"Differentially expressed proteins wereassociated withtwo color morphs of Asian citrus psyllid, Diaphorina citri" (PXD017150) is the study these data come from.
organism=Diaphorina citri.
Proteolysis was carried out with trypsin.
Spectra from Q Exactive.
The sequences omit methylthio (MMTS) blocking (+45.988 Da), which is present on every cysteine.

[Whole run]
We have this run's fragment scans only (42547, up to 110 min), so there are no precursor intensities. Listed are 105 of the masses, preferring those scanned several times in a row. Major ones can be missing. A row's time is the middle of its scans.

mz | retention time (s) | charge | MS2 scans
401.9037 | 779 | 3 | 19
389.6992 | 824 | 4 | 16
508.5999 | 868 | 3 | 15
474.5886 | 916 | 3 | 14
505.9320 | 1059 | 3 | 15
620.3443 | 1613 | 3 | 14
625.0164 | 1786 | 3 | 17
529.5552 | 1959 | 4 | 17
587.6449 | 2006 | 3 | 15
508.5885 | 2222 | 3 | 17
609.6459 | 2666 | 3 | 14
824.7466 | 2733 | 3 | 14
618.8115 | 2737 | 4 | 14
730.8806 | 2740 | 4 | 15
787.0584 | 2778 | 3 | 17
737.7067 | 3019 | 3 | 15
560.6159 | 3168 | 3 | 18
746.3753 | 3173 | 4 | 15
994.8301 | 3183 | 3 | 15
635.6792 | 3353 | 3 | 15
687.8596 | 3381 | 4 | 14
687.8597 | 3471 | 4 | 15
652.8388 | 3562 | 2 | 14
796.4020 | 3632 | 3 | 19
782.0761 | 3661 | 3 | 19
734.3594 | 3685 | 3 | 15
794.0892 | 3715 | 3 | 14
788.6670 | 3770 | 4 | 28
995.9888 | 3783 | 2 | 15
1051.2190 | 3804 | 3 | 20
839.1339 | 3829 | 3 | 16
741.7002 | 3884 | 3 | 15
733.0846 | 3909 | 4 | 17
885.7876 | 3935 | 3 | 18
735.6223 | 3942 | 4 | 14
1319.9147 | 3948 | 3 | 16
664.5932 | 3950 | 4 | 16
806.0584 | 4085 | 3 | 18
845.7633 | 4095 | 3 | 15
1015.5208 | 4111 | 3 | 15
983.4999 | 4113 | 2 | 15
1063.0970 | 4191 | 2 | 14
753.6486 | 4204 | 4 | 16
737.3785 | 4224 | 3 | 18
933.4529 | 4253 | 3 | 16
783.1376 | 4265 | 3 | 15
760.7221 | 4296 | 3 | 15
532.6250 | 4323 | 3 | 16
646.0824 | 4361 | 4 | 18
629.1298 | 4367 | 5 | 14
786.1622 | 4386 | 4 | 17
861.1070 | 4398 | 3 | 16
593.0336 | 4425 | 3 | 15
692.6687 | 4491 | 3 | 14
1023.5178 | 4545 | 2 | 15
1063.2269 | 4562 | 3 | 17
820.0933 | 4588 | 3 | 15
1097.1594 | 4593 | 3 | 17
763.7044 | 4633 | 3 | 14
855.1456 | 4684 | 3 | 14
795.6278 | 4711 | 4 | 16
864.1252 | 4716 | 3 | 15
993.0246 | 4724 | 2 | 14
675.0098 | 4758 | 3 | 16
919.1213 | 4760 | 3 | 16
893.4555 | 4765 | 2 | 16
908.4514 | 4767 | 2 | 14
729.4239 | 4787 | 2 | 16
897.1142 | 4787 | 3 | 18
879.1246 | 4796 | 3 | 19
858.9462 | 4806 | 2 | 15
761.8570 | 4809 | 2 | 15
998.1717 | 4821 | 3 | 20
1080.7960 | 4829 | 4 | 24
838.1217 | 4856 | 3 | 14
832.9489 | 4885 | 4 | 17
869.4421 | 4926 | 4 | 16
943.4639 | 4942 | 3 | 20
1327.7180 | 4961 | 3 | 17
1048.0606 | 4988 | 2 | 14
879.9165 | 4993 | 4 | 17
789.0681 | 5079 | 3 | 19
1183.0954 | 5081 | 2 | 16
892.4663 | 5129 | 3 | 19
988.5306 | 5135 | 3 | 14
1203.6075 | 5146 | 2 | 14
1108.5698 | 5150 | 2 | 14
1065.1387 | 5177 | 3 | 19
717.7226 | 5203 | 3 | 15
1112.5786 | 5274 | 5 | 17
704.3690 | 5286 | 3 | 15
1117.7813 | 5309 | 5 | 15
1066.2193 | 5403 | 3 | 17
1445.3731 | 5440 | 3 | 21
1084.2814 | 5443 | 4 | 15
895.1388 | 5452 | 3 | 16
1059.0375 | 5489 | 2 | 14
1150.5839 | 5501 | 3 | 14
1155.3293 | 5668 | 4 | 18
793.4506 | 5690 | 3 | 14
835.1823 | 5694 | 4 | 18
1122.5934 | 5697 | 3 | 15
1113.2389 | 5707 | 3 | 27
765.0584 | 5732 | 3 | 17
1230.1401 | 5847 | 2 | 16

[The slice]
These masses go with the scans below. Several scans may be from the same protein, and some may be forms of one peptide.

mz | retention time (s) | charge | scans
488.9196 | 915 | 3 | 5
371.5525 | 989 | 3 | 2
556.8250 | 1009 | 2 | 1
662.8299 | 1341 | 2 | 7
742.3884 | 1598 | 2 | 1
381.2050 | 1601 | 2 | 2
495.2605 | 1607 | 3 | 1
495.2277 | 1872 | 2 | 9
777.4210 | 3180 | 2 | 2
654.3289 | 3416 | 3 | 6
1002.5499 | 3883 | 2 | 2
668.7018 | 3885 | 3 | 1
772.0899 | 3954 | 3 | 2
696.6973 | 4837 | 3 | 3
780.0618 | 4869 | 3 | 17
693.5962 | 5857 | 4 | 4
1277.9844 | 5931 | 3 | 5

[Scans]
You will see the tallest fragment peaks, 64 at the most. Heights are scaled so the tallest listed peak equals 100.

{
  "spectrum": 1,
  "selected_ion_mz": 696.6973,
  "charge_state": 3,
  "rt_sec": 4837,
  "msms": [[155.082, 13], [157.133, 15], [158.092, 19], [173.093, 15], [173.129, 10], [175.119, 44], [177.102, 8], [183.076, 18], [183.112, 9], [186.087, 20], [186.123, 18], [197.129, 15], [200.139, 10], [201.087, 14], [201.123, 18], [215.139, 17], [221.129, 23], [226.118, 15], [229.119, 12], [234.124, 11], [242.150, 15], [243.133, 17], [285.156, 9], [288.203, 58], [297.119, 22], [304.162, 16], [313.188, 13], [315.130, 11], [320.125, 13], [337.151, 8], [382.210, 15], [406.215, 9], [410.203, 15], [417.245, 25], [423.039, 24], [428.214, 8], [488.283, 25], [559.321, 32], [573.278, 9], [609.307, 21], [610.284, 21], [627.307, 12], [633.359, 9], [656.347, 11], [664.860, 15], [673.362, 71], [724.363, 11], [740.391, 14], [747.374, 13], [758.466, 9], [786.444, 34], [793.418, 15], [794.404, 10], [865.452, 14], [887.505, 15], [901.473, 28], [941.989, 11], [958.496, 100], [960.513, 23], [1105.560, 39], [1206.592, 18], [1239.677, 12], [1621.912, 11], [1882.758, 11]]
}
Ion assignments: 158.092 is y1-NH3, 173.093 is a2, 175.119 is y1, 183.076 is b2-H2O, 186.087 is int. AN, 201.087 is b2, 201.123 is int. DI-CO, 215.139 is int. IE-CO, 229.119 is int. DI, 242.150 is int. LQ, 243.133 is int. IE, 297.119 is b3-H2O, 304.162 is y2, 313.188 is int. LQA, 315.130 is b3, 320.125 is int. FGD, 410.203 is b4-H2O, 417.245 is y3, 428.214 is b4, 488.283 is y4, 559.321 is y5, 610.284 is b6-NH3, 627.307 is b6, 673.362 is y6, 740.391 is b7, 786.444 is y7, 793.418 is b8-H2O, 794.404 is b8-NH3, 901.473 is y8, 958.496 is y9, 1105.560 is y10
Candidate: EANLQALAATFGDINAAIER
Chance of being right: 99%

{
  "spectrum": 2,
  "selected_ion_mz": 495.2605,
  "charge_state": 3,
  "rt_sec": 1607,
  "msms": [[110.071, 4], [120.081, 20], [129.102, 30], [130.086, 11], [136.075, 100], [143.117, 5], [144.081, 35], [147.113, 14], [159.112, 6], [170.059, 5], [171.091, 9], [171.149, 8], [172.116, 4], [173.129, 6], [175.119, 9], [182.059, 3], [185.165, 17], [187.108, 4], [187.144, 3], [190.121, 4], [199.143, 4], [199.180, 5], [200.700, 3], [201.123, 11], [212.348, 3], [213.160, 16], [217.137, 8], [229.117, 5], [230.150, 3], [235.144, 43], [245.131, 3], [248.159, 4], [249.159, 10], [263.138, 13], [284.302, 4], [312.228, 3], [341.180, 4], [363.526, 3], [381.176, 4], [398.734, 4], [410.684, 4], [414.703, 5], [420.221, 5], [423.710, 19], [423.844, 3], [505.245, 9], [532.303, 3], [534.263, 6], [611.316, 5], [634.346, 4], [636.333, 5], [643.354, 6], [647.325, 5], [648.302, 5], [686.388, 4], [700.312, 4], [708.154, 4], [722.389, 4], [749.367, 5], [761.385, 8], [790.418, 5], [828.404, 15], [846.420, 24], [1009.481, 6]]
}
Ion assignments: 129.102 is y1-H2O, 130.086 is y1-NH3, 136.075 is imm. Y, 147.113 is y1, 171.149 is int. VV-CO, 185.165 is int. VL-CO, 199.143 is int. VV, 213.160 is int. VL, 230.150 is y2-H2O, 235.144 is a2, 245.131 is b2-H2O, 248.159 is y2, 263.138 is b2, 312.228 is int. VVL, 341.180 is int. PDK, 414.703 is y7-H2O 2+, 423.710 is y7 2+, 505.245 is y8 2+, 611.316 is y10 2+, 634.346 is y5, 700.312 is int. PDKEET, 749.367 is y6, 828.404 is y7-H2O, 846.420 is y7, 1009.481 is y8
Candidate: YVVLYPDKEETK
Chance of being right: 99%

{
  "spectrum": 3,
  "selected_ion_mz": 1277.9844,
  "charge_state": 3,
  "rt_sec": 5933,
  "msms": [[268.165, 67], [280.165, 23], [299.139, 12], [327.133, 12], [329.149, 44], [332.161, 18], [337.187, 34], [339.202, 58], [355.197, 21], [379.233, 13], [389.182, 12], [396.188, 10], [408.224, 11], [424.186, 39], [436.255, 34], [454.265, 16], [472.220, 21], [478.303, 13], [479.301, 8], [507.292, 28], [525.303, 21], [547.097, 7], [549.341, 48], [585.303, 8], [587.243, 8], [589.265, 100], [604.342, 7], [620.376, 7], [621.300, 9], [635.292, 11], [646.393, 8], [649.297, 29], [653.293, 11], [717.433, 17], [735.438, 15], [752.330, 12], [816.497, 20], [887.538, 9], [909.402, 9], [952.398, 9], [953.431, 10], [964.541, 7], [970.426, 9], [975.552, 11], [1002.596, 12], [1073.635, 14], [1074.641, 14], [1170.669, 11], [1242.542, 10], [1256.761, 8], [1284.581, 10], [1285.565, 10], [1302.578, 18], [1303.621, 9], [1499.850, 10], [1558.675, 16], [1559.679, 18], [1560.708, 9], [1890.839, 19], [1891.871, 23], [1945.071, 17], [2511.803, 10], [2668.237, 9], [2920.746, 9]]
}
Ion assignments: 268.165 is int. VPA, 329.149 is y2, 332.161 is int. PYA, 337.187 is b4-H2O, 339.202 is int. PAVA, 355.197 is b4, 379.233 is int. APLP, 389.182 is int. PYAG, 424.186 is int. YPY, 436.255 is b5-H2O, 454.265 is b5, 478.303 is int. PLPAV, 507.292 is b6-H2O, 525.303 is b6, 549.341 is int. PAVAPL, 589.265 is y4, 604.342 is b7-H2O, 649.297 is int. PYAGPY, 653.293 is int. PYAGTY, 717.433 is b8-H2O, 735.438 is b8, 752.330 is y5, 1002.596 is b11, 1073.635 is b12, 1074.641 is b12 iso1, 1558.675 is y13, 1559.679 is y13 iso1
Candidate: SVPAVAPLPAVAPVATGPVTFPYAGPYPYAGTYPYYF
Chance of being right: 90%

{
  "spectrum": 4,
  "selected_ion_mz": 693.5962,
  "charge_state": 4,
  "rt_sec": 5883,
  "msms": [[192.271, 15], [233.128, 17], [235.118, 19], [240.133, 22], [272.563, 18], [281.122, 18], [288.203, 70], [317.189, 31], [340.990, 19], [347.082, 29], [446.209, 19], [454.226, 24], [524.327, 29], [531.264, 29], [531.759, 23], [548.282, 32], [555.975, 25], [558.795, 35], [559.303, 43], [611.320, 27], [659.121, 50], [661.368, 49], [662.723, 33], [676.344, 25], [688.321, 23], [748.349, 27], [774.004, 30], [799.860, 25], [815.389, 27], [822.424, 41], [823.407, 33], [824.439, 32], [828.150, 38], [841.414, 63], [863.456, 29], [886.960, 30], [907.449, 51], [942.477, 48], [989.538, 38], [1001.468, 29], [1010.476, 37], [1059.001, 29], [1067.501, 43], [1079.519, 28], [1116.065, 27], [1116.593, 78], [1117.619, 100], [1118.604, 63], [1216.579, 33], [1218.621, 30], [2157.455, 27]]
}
Ion assignments: none made
Candidate: unknown

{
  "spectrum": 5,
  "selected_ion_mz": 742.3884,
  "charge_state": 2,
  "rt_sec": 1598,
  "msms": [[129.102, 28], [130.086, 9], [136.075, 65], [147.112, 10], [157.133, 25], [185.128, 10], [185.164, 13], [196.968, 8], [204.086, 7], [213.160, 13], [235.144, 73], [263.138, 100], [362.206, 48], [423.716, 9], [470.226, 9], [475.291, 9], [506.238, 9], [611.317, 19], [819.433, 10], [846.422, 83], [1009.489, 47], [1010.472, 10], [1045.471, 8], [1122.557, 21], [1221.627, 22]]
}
The same neutral mass as scan 2, in a different charge state and at about the same time. Shared peaks include scan 2's b2, y1, y7, y7 2+, y8 and y10 2+.
Ion assignments: 129.102 is y1-H2O, 130.086 is y1-NH3, 136.075 is imm. Y, 147.112 is y1, 185.164 is int. VL-CO, 213.160 is int. VL, 235.144 is a2, 263.138 is b2, 362.206 is b3, 423.716 is y7 2+, 470.226 is int. PDKE, 475.291 is b4, 506.238 is y4, 611.317 is y10 2+, 846.422 is y7, 1009.489 is y8, 1122.557 is y9, 1221.627 is y10
Candidate: YVVLYPDKEETK
Chance of being right: 99%

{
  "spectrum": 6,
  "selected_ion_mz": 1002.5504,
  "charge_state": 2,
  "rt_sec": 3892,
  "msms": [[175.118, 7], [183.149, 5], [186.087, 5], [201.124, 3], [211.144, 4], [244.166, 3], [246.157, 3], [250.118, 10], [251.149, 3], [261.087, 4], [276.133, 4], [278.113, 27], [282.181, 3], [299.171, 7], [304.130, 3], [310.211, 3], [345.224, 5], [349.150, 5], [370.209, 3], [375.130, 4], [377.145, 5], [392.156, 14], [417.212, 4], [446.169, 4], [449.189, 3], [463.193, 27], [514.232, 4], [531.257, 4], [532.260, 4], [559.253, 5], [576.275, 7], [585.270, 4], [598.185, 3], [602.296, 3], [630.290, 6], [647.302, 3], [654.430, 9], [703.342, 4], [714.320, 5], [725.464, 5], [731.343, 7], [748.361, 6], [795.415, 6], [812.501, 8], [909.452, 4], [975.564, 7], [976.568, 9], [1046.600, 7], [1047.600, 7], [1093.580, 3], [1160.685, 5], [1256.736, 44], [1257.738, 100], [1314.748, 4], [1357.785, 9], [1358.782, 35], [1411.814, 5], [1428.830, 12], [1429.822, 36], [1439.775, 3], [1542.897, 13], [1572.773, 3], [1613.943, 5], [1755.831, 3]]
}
Ion assignments: 175.118 is y1, 183.149 is int. PL-CO, 186.087 is int. NA, 211.144 is int. PL, 246.157 is y2, 250.118 is a2, 261.087 is b2-NH3, 278.113 is b2, 282.181 is int. PLA, 299.171 is int. NAL, 310.211 is int. PLV, 345.224 is y3, 349.150 is int. YNA, 370.209 is int. NALA, 375.130 is b3-NH3, 392.156 is b3, 446.169 is b4-NH3, 463.193 is b4, 559.253 is b5-NH3, 576.275 is b5, 630.290 is b6-NH3, 654.430 is y6, 725.464 is y7, 731.343 is b7-NH3, 748.361 is b7, 812.501 is y8, 975.564 is y9, 1046.600 is y10, 1047.600 is y10 iso1, 1256.736 is y12, 1357.785 is y13, 1428.830 is y14
Candidate: NYNALATPLAYSAPLVVAR
Chance of being right: 99%

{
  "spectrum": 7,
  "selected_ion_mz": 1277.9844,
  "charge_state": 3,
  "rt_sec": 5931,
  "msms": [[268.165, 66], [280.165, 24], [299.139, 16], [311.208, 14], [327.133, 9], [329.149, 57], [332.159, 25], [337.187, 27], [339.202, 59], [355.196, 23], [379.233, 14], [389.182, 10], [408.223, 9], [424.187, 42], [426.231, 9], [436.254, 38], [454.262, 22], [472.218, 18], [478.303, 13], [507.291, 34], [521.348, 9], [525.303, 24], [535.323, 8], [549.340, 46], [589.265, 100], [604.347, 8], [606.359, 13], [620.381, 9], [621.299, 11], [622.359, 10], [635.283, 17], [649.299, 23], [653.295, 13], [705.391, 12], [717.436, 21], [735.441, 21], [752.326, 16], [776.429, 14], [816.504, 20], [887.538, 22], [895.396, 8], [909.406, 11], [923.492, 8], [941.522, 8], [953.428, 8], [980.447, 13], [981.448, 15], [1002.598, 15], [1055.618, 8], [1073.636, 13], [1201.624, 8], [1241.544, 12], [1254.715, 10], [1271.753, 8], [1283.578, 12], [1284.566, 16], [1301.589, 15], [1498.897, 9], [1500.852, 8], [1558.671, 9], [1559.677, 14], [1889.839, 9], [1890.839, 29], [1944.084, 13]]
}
The same precursor as scan 3 and at about the same time. Recurring here: scan 3's b6, b8, b11, b12, y2, y4, y5 and y13.
Ion assignments: 268.165 is int. VPA, 329.149 is y2, 332.159 is int. PYA, 337.187 is b4-H2O, 339.202 is int. PAVA, 355.196 is b4, 379.233 is int. APLP, 389.182 is int. PYAG, 424.187 is int. YPY, 426.231 is int. PVATG, 436.254 is b5-H2O, 454.262 is b5, 478.303 is int. PLPAV, 507.291 is b6-H2O, 525.303 is b6, 535.323 is int. PAVAPV, 549.340 is int. PAVAPL, 589.265 is y4, 604.347 is b7-H2O, 622.359 is b7, 649.299 is int. PYAGPY, 653.295 is int. PYAGTY, 717.436 is b8-H2O, 735.441 is b8, 752.326 is y5, 981.448 is y8, 1002.598 is b11, 1055.618 is b12-H2O, 1073.636 is b12, 1241.544 is y10, 1558.671 is y13, 1559.677 is y13 iso1, 1889.839 is y16
Candidate: SVPAVAPLPAVAPVATGPVTFPYAGPYPYAGTYPYYF
Chance of being right: 90%

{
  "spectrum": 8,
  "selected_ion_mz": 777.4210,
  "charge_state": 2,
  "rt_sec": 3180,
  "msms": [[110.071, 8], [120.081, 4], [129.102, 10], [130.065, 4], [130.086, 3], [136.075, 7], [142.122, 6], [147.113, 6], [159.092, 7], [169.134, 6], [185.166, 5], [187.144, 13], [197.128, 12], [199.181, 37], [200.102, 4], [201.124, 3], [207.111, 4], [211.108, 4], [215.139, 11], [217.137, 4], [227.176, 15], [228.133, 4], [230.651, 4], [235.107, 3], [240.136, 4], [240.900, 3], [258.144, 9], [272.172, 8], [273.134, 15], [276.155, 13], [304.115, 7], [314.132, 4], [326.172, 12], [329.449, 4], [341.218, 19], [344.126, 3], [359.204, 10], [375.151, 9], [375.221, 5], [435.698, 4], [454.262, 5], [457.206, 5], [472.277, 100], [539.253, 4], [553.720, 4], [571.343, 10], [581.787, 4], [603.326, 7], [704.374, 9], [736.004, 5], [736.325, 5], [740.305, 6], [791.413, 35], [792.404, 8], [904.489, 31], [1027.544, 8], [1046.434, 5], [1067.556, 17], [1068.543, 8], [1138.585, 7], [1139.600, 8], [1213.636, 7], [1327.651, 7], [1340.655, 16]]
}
Ion assignments: 129.102 is y1-H2O, 130.086 is y1-NH3, 147.113 is y1, 159.092 is imm. W, 199.181 is a2, 227.176 is b2, 258.144 is y2-H2O, 276.155 is y2, 326.172 is int. PVE, 341.218 is b3, 375.221 is y3, 454.262 is y4-H2O, 457.206 is int. NDNL, 472.277 is y4, 571.343 is y5, 1027.544 is y9, 1327.651 is y11
Candidate: IINWNDNLVPVEK
Chance of being right: 99%

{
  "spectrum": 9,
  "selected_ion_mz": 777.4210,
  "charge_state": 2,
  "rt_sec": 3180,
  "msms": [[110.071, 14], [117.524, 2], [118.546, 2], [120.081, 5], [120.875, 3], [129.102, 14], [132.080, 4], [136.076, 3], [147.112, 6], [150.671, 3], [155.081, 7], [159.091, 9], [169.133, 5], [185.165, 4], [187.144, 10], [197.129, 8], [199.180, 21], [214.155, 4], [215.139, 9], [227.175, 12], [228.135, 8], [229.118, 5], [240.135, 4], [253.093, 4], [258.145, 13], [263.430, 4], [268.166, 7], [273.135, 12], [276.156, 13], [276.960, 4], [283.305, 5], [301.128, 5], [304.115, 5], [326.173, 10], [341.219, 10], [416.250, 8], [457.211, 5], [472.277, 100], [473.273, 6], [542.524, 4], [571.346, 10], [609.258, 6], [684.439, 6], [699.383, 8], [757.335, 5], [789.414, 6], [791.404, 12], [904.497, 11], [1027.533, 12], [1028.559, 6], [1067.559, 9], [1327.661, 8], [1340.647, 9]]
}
The same precursor as scan 8 and at about the same time. Shared peaks include scan 8's b2, b3, y1, y2, y4, y5, y9 and y11.
Ion assignments: 129.102 is y1-H2O, 147.112 is y1, 159.091 is imm. W, 169.133 is int. VP-CO, 197.129 is int. VP, 199.180 is a2, 227.175 is b2, 228.135 is int. IN, 229.118 is int. VE, 258.145 is y2-H2O, 273.135 is int. NW-CO, 276.156 is y2, 301.128 is int. NW, 326.173 is int. PVE, 341.219 is b3, 472.277 is y4, 571.346 is y5, 1027.533 is y9, 1327.661 is y11
Candidate: IINWNDNLVPVEK
Chance of being right: 99%

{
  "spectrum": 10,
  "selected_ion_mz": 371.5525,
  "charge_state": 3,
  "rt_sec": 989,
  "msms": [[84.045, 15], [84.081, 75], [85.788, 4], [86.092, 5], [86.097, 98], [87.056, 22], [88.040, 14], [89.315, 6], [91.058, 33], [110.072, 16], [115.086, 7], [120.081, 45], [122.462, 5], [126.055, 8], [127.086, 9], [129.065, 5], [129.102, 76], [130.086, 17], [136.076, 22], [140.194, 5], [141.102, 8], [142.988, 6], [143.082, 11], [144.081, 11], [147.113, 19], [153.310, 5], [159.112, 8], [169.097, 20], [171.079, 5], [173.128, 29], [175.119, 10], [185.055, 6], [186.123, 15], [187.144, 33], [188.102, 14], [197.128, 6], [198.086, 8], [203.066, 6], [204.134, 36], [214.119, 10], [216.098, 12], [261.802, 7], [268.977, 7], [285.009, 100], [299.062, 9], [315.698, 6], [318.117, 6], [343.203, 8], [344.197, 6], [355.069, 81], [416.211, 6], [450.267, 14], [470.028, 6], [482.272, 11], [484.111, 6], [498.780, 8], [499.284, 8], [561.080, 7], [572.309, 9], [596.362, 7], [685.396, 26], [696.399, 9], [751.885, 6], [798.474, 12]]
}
Ion assignments: 84.081 is imm. K-NH3, 86.097 is imm. L/I, 87.056 is imm. N, 88.040 is imm. D, 129.102 is y1-H2O, 130.086 is y1-NH3, 147.113 is y1, 186.123 is a2, 204.134 is y2, 214.119 is b2, 343.203 is y6 2+, 416.211 is y4, 450.267 is y8 2+, 482.272 is int. IRPD, 498.780 is y9-NH3 2+, 499.284 is y9-NH3 2+ iso1, 572.309 is y5, 685.396 is y6, 798.474 is y7
Candidate: VNTLIRPDGK
Chance of being right: 99%

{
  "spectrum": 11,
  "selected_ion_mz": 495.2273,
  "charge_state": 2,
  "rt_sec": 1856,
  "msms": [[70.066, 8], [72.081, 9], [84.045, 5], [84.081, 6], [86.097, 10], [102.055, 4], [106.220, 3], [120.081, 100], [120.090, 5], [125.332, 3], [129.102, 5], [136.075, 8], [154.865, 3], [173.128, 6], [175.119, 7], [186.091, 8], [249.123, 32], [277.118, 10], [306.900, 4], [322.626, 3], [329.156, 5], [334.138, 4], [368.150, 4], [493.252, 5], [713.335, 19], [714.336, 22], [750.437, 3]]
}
Ion assignments: none made
Candidate: unassigned

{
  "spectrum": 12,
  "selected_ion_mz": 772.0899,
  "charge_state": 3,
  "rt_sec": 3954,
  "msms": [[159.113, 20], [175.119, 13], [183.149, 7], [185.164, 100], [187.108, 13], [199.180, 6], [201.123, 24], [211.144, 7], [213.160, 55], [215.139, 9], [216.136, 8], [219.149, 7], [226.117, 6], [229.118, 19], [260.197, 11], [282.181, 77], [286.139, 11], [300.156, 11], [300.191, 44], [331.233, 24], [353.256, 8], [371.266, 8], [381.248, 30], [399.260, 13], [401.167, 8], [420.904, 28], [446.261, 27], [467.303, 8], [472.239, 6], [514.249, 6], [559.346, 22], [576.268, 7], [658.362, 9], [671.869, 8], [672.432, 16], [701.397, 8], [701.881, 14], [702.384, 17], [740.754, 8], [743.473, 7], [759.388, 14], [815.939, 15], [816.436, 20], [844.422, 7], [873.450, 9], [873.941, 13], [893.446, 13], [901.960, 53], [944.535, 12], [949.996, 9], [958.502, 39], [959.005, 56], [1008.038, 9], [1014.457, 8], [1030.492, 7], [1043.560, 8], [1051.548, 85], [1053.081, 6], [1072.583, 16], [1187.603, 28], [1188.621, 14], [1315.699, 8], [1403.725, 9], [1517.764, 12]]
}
Ion assignments: none made
Candidate: not identified

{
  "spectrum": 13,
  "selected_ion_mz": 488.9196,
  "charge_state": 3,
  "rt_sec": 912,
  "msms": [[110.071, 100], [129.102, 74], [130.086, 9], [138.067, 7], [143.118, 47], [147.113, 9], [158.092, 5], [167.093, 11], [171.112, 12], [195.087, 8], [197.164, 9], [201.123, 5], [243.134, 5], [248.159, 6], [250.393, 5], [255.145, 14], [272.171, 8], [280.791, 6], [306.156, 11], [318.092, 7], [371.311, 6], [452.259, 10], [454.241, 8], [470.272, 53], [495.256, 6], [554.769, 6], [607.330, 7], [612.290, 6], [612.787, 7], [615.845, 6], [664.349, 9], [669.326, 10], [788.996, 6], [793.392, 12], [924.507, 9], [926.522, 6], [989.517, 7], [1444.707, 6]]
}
Ion assignments: none made
Candidate: unidentified

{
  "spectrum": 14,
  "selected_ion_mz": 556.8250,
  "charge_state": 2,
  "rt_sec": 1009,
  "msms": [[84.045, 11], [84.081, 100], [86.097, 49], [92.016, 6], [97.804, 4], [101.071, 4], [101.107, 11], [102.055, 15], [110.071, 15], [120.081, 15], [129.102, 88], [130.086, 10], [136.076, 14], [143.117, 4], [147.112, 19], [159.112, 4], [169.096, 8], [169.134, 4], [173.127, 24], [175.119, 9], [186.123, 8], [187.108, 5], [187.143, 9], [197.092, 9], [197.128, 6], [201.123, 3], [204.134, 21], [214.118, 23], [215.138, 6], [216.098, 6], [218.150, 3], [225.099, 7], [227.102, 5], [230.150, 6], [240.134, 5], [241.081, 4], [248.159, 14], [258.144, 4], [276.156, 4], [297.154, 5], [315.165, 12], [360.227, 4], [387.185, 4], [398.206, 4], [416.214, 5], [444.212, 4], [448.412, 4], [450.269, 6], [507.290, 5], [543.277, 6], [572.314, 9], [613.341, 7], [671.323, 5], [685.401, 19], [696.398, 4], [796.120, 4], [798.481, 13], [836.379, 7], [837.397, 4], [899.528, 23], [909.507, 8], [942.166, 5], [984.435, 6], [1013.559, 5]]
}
The same neutral mass as scan 10, at another charge and at about the same time. The peaks in common include that scan's b2, y1, y2, y4, y5, y6, y7 and y8 2+.
Ion assignments: 84.081 is imm. K-NH3, 86.097 is imm. L/I, 101.107 is imm. K, 129.102 is y1-H2O, 130.086 is y1-NH3, 147.112 is y1, 186.123 is a2, 187.108 is y2-NH3, 197.092 is b2-NH3, 204.134 is y2, 214.118 is b2, 297.154 is b3-H2O, 315.165 is b3, 398.206 is y4-H2O, 416.214 is y4, 450.269 is y8 2+, 507.290 is y9 2+, 572.314 is y5, 685.401 is y6, 798.481 is y7, 899.528 is y8, 909.507 is b8
Candidate: VNTLIRPDGK
Chance of being right: 99%

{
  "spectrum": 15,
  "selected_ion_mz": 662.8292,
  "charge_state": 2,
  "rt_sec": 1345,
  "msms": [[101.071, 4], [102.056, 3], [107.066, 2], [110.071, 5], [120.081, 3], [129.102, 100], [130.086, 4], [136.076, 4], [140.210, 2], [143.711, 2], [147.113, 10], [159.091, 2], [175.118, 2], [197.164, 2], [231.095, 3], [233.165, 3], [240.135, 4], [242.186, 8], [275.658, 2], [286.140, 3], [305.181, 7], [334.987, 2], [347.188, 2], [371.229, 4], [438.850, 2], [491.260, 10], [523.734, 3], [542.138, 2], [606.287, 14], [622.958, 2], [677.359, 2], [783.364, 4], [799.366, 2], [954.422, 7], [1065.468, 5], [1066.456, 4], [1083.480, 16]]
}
Ion assignments: 101.071 is imm. Q, 102.056 is imm. E, 120.081 is imm. F, 175.118 is y1, 242.186 is b2, 371.229 is b3, 954.422 is y8, 1065.468 is y9-H2O, 1066.456 is y9-NH3, 1083.480 is y9
Candidate: KLEQVAQFGCR
Chance of being right: 90%

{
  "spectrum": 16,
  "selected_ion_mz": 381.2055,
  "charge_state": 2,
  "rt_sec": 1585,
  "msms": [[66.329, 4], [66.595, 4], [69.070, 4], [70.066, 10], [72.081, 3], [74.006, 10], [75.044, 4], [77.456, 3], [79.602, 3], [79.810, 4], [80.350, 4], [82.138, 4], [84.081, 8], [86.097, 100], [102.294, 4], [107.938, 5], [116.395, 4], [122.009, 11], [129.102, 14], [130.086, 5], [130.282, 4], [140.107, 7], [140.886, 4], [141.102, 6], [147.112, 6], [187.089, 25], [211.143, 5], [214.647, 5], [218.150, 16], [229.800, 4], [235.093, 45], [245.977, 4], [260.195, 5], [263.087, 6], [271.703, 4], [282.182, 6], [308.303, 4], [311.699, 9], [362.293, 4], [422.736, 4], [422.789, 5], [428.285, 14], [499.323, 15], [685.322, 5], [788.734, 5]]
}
Ion assignments: 70.066 is imm. P, 84.081 is imm. K-NH3, 86.097 is imm. L/I, 122.009 is a1, 129.102 is y1-H2O, 130.086 is y1-NH3, 147.112 is y1, 211.143 is int. IP, 214.647 is y4 2+, 235.093 is a2, 263.087 is b2, 282.182 is int. AIP, 428.285 is y4, 499.323 is y5
Candidate: CLAAIPK
Chance of being right: 25%
Lower-ranked matches: another sequence or form (confidence 75%)

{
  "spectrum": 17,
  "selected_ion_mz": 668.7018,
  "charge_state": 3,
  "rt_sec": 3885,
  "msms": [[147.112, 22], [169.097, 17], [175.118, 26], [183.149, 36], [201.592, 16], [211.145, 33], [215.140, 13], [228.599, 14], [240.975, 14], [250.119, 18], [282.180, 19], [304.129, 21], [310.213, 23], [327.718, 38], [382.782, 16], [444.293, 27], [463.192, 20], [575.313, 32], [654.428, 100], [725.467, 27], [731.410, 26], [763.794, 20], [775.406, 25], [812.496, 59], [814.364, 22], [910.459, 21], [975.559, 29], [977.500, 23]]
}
Same neutral mass as scan 6, in a different charge state and at about the same time. Shared peaks include that scan's b4, y1, y6, y7, y8 and y9.
Ion assignments: 169.097 is int. AP, 175.118 is y1, 183.149 is int. PL-CO, 211.145 is int. PL, 250.119 is a2, 282.180 is int. PLA, 310.213 is int. PLV, 327.718 is y6 2+, 444.293 is y4, 463.192 is b4, 654.428 is y6, 725.467 is y7, 812.496 is y8, 975.559 is y9
Candidate: NYNALATPLAYSAPLVVAR
Chance of being right: 90%

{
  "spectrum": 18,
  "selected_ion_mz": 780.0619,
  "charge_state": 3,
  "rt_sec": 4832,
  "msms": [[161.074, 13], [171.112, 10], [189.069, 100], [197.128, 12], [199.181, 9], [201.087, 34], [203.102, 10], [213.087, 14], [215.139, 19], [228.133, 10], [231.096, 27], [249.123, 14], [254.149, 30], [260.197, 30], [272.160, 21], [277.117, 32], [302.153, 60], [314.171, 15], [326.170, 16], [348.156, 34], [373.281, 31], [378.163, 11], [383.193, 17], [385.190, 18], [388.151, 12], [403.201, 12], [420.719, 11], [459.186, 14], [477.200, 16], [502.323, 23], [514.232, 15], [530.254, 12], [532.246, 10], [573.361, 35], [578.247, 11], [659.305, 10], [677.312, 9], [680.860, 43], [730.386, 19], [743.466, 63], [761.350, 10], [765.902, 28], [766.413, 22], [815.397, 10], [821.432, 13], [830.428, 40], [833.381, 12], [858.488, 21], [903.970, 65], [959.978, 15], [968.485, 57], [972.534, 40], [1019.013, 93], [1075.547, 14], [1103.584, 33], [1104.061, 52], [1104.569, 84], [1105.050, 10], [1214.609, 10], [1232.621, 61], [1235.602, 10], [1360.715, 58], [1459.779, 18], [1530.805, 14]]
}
Ion assignments: 161.074 is a2, 189.069 is b2, 260.197 is y2, 302.153 is b3, 1019.013 is y17 2+, 1075.547 is y18 2+, 1104.061 is y19 2+, 1104.569 is y19 2+ iso1, 1214.609 is y10-H2O, 1232.621 is y10
Candidate: MGLCTSILQLHEDALLM[+15.9949]FIK
Chance of being right: 40%
Lower-ranked matches: MGLTCSILQLHEDALLM[+15.9949]FIK (confidence 10%); another sequence or form (confidence 50%)

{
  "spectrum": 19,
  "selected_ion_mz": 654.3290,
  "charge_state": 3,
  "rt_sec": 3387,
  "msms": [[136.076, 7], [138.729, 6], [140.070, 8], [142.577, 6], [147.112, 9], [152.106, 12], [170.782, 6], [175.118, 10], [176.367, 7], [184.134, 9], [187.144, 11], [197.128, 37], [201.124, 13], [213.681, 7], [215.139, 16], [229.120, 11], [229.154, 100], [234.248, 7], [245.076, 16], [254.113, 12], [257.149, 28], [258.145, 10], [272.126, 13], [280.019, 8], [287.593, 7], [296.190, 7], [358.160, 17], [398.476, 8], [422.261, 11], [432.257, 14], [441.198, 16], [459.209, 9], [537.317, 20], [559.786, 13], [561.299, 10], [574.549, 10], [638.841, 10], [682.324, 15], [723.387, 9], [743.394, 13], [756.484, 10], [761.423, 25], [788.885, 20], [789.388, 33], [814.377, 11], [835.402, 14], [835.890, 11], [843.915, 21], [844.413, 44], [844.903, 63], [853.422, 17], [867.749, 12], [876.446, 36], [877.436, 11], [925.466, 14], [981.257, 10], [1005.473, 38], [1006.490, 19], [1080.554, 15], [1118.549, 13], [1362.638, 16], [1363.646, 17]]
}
Ion assignments: none made
Candidate: not identified

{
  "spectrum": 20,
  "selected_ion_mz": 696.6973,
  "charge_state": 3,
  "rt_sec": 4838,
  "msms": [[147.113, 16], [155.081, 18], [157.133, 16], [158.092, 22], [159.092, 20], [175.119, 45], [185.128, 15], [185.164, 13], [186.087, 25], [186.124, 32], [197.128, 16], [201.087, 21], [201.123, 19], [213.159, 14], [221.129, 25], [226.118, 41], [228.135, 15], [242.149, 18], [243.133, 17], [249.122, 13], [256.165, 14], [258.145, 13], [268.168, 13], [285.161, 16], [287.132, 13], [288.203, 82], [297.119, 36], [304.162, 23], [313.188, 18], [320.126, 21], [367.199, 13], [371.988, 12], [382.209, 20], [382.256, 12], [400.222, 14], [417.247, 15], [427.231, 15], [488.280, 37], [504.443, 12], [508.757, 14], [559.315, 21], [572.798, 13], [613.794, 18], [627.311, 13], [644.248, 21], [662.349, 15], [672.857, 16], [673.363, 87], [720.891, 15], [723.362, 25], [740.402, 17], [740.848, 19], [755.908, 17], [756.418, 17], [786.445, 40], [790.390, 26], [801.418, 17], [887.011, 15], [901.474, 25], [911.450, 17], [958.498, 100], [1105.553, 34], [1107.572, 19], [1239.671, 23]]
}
Same precursor as scan 1 and at about the same time. Shared peaks include scan 1's y3, y4, y5, y6, y7, y8, y9 and y10.
Ion assignments: 157.133 is int. AL-CO, 158.092 is y1-NH3, 175.119 is y1, 185.128 is int. AL, 186.087 is int. AN, 201.087 is b2, 221.129 is int. TF-CO, 228.135 is int. NL, 242.149 is int. LQ, 243.133 is int. IE, 249.122 is int. TF, 256.165 is int. ALA, 287.132 is a3, 297.119 is b3-H2O, 304.162 is y2, 313.188 is int. LQA, 320.126 is int. FGD, 400.222 is y3-NH3, 417.247 is y3, 427.231 is int. ANLQ, 488.280 is y4, 559.315 is y5, 627.311 is b6, 673.363 is y6, 723.362 is b7-NH3, 740.402 is b7, 786.445 is y7, 901.474 is y8, 958.498 is y9, 1105.553 is y10
Candidate: EANLQALAATFGDINAAIER
Chance of being right: 99%

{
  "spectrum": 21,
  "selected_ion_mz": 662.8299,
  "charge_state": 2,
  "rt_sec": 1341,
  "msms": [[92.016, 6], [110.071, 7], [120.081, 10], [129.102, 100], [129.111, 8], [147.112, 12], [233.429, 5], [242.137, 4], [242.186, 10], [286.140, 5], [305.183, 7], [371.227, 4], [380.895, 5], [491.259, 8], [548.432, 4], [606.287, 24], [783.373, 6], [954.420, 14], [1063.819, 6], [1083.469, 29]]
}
The same precursor as scan 15 and at about the same time. The peaks in common include scan 15's b2, b3, y8 and y9.
Ion assignments: 120.081 is imm. F, 242.186 is b2, 371.227 is b3, 954.420 is y8, 1083.469 is y9
Candidate: KLEQVAQFGCR
Chance of being right: 60%
Lower-ranked matches: another sequence or form (confidence 40%)

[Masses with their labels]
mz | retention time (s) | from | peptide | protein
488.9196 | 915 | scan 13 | unlabelled | -
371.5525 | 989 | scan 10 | VNTLIRPDGK | Histone H1-III isoform X1 (A0A1S4ECN3)
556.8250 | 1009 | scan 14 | VNTLIRPDGK | Histone H1-III isoform X1 (A0A1S4ECN3)
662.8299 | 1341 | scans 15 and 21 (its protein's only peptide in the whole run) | KLEQVAQFGCR | Protein O-GlcNAcase-like (A0A3Q0JEH2) (rests on one peptide)
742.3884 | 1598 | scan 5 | YVVLYPDKEETK | Complex I-49kD (A0A3Q0JLB4)
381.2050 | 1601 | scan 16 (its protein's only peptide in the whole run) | CLAAIPK (only a guess) | TNF receptor-associated factor 4 isoform X1 (A0A1S3CY77), if the peptide is right (rests on one peptide)
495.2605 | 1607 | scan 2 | YVVLYPDKEETK | Complex I-49kD (A0A3Q0JLB4)
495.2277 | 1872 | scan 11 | unlabelled | -
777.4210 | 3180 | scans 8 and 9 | IINWNDNLVPVEK | Complex I-49kD (A0A3Q0JLB4)
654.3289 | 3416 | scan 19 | unlabelled | -
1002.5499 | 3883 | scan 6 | NYNALATPLAYSAPLVVAR | Uncharacterized protein LOC108253140 (A0A1S4EIX4)
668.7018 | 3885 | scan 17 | NYNALATPLAYSAPLVVAR | Uncharacterized protein LOC108253140 (A0A1S4EIX4)
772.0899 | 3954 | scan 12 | unlabelled | -
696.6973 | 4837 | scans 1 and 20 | EANLQALAATFGDINAAIER | Ubiquilin-like protein (A0A3Q0ILW3)
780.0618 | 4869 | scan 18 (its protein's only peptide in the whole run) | MGLCTSILQLHEDALLM[+15.9949]FIK (only a guess) | TBC1 domain family member 12-like (A0A1S3DEI0), if the peptide is right (rests on one peptide)
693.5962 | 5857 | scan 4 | unlabelled | -
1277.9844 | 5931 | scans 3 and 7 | SVPAVAPLPAVAPVATGPVTFPYAGPYPYAGTYPYYF | Uncharacterized protein LOC108253140 (A0A1S4EIX4)

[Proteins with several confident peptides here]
- Scans 2, 5, 8 and 9: 2 peptides of Complex I-49kD (LOC103524257, A0A3Q0JLB4). These scans cover residues 52-63 and 66-78 of its 419 residues.
- Scans 3, 6, 7 and 17: 2 peptides of Uncharacterized protein LOC108253140 (LOC108253140, A0A1S4EIX4). These scans cover residues 17-72 of its 72 residues.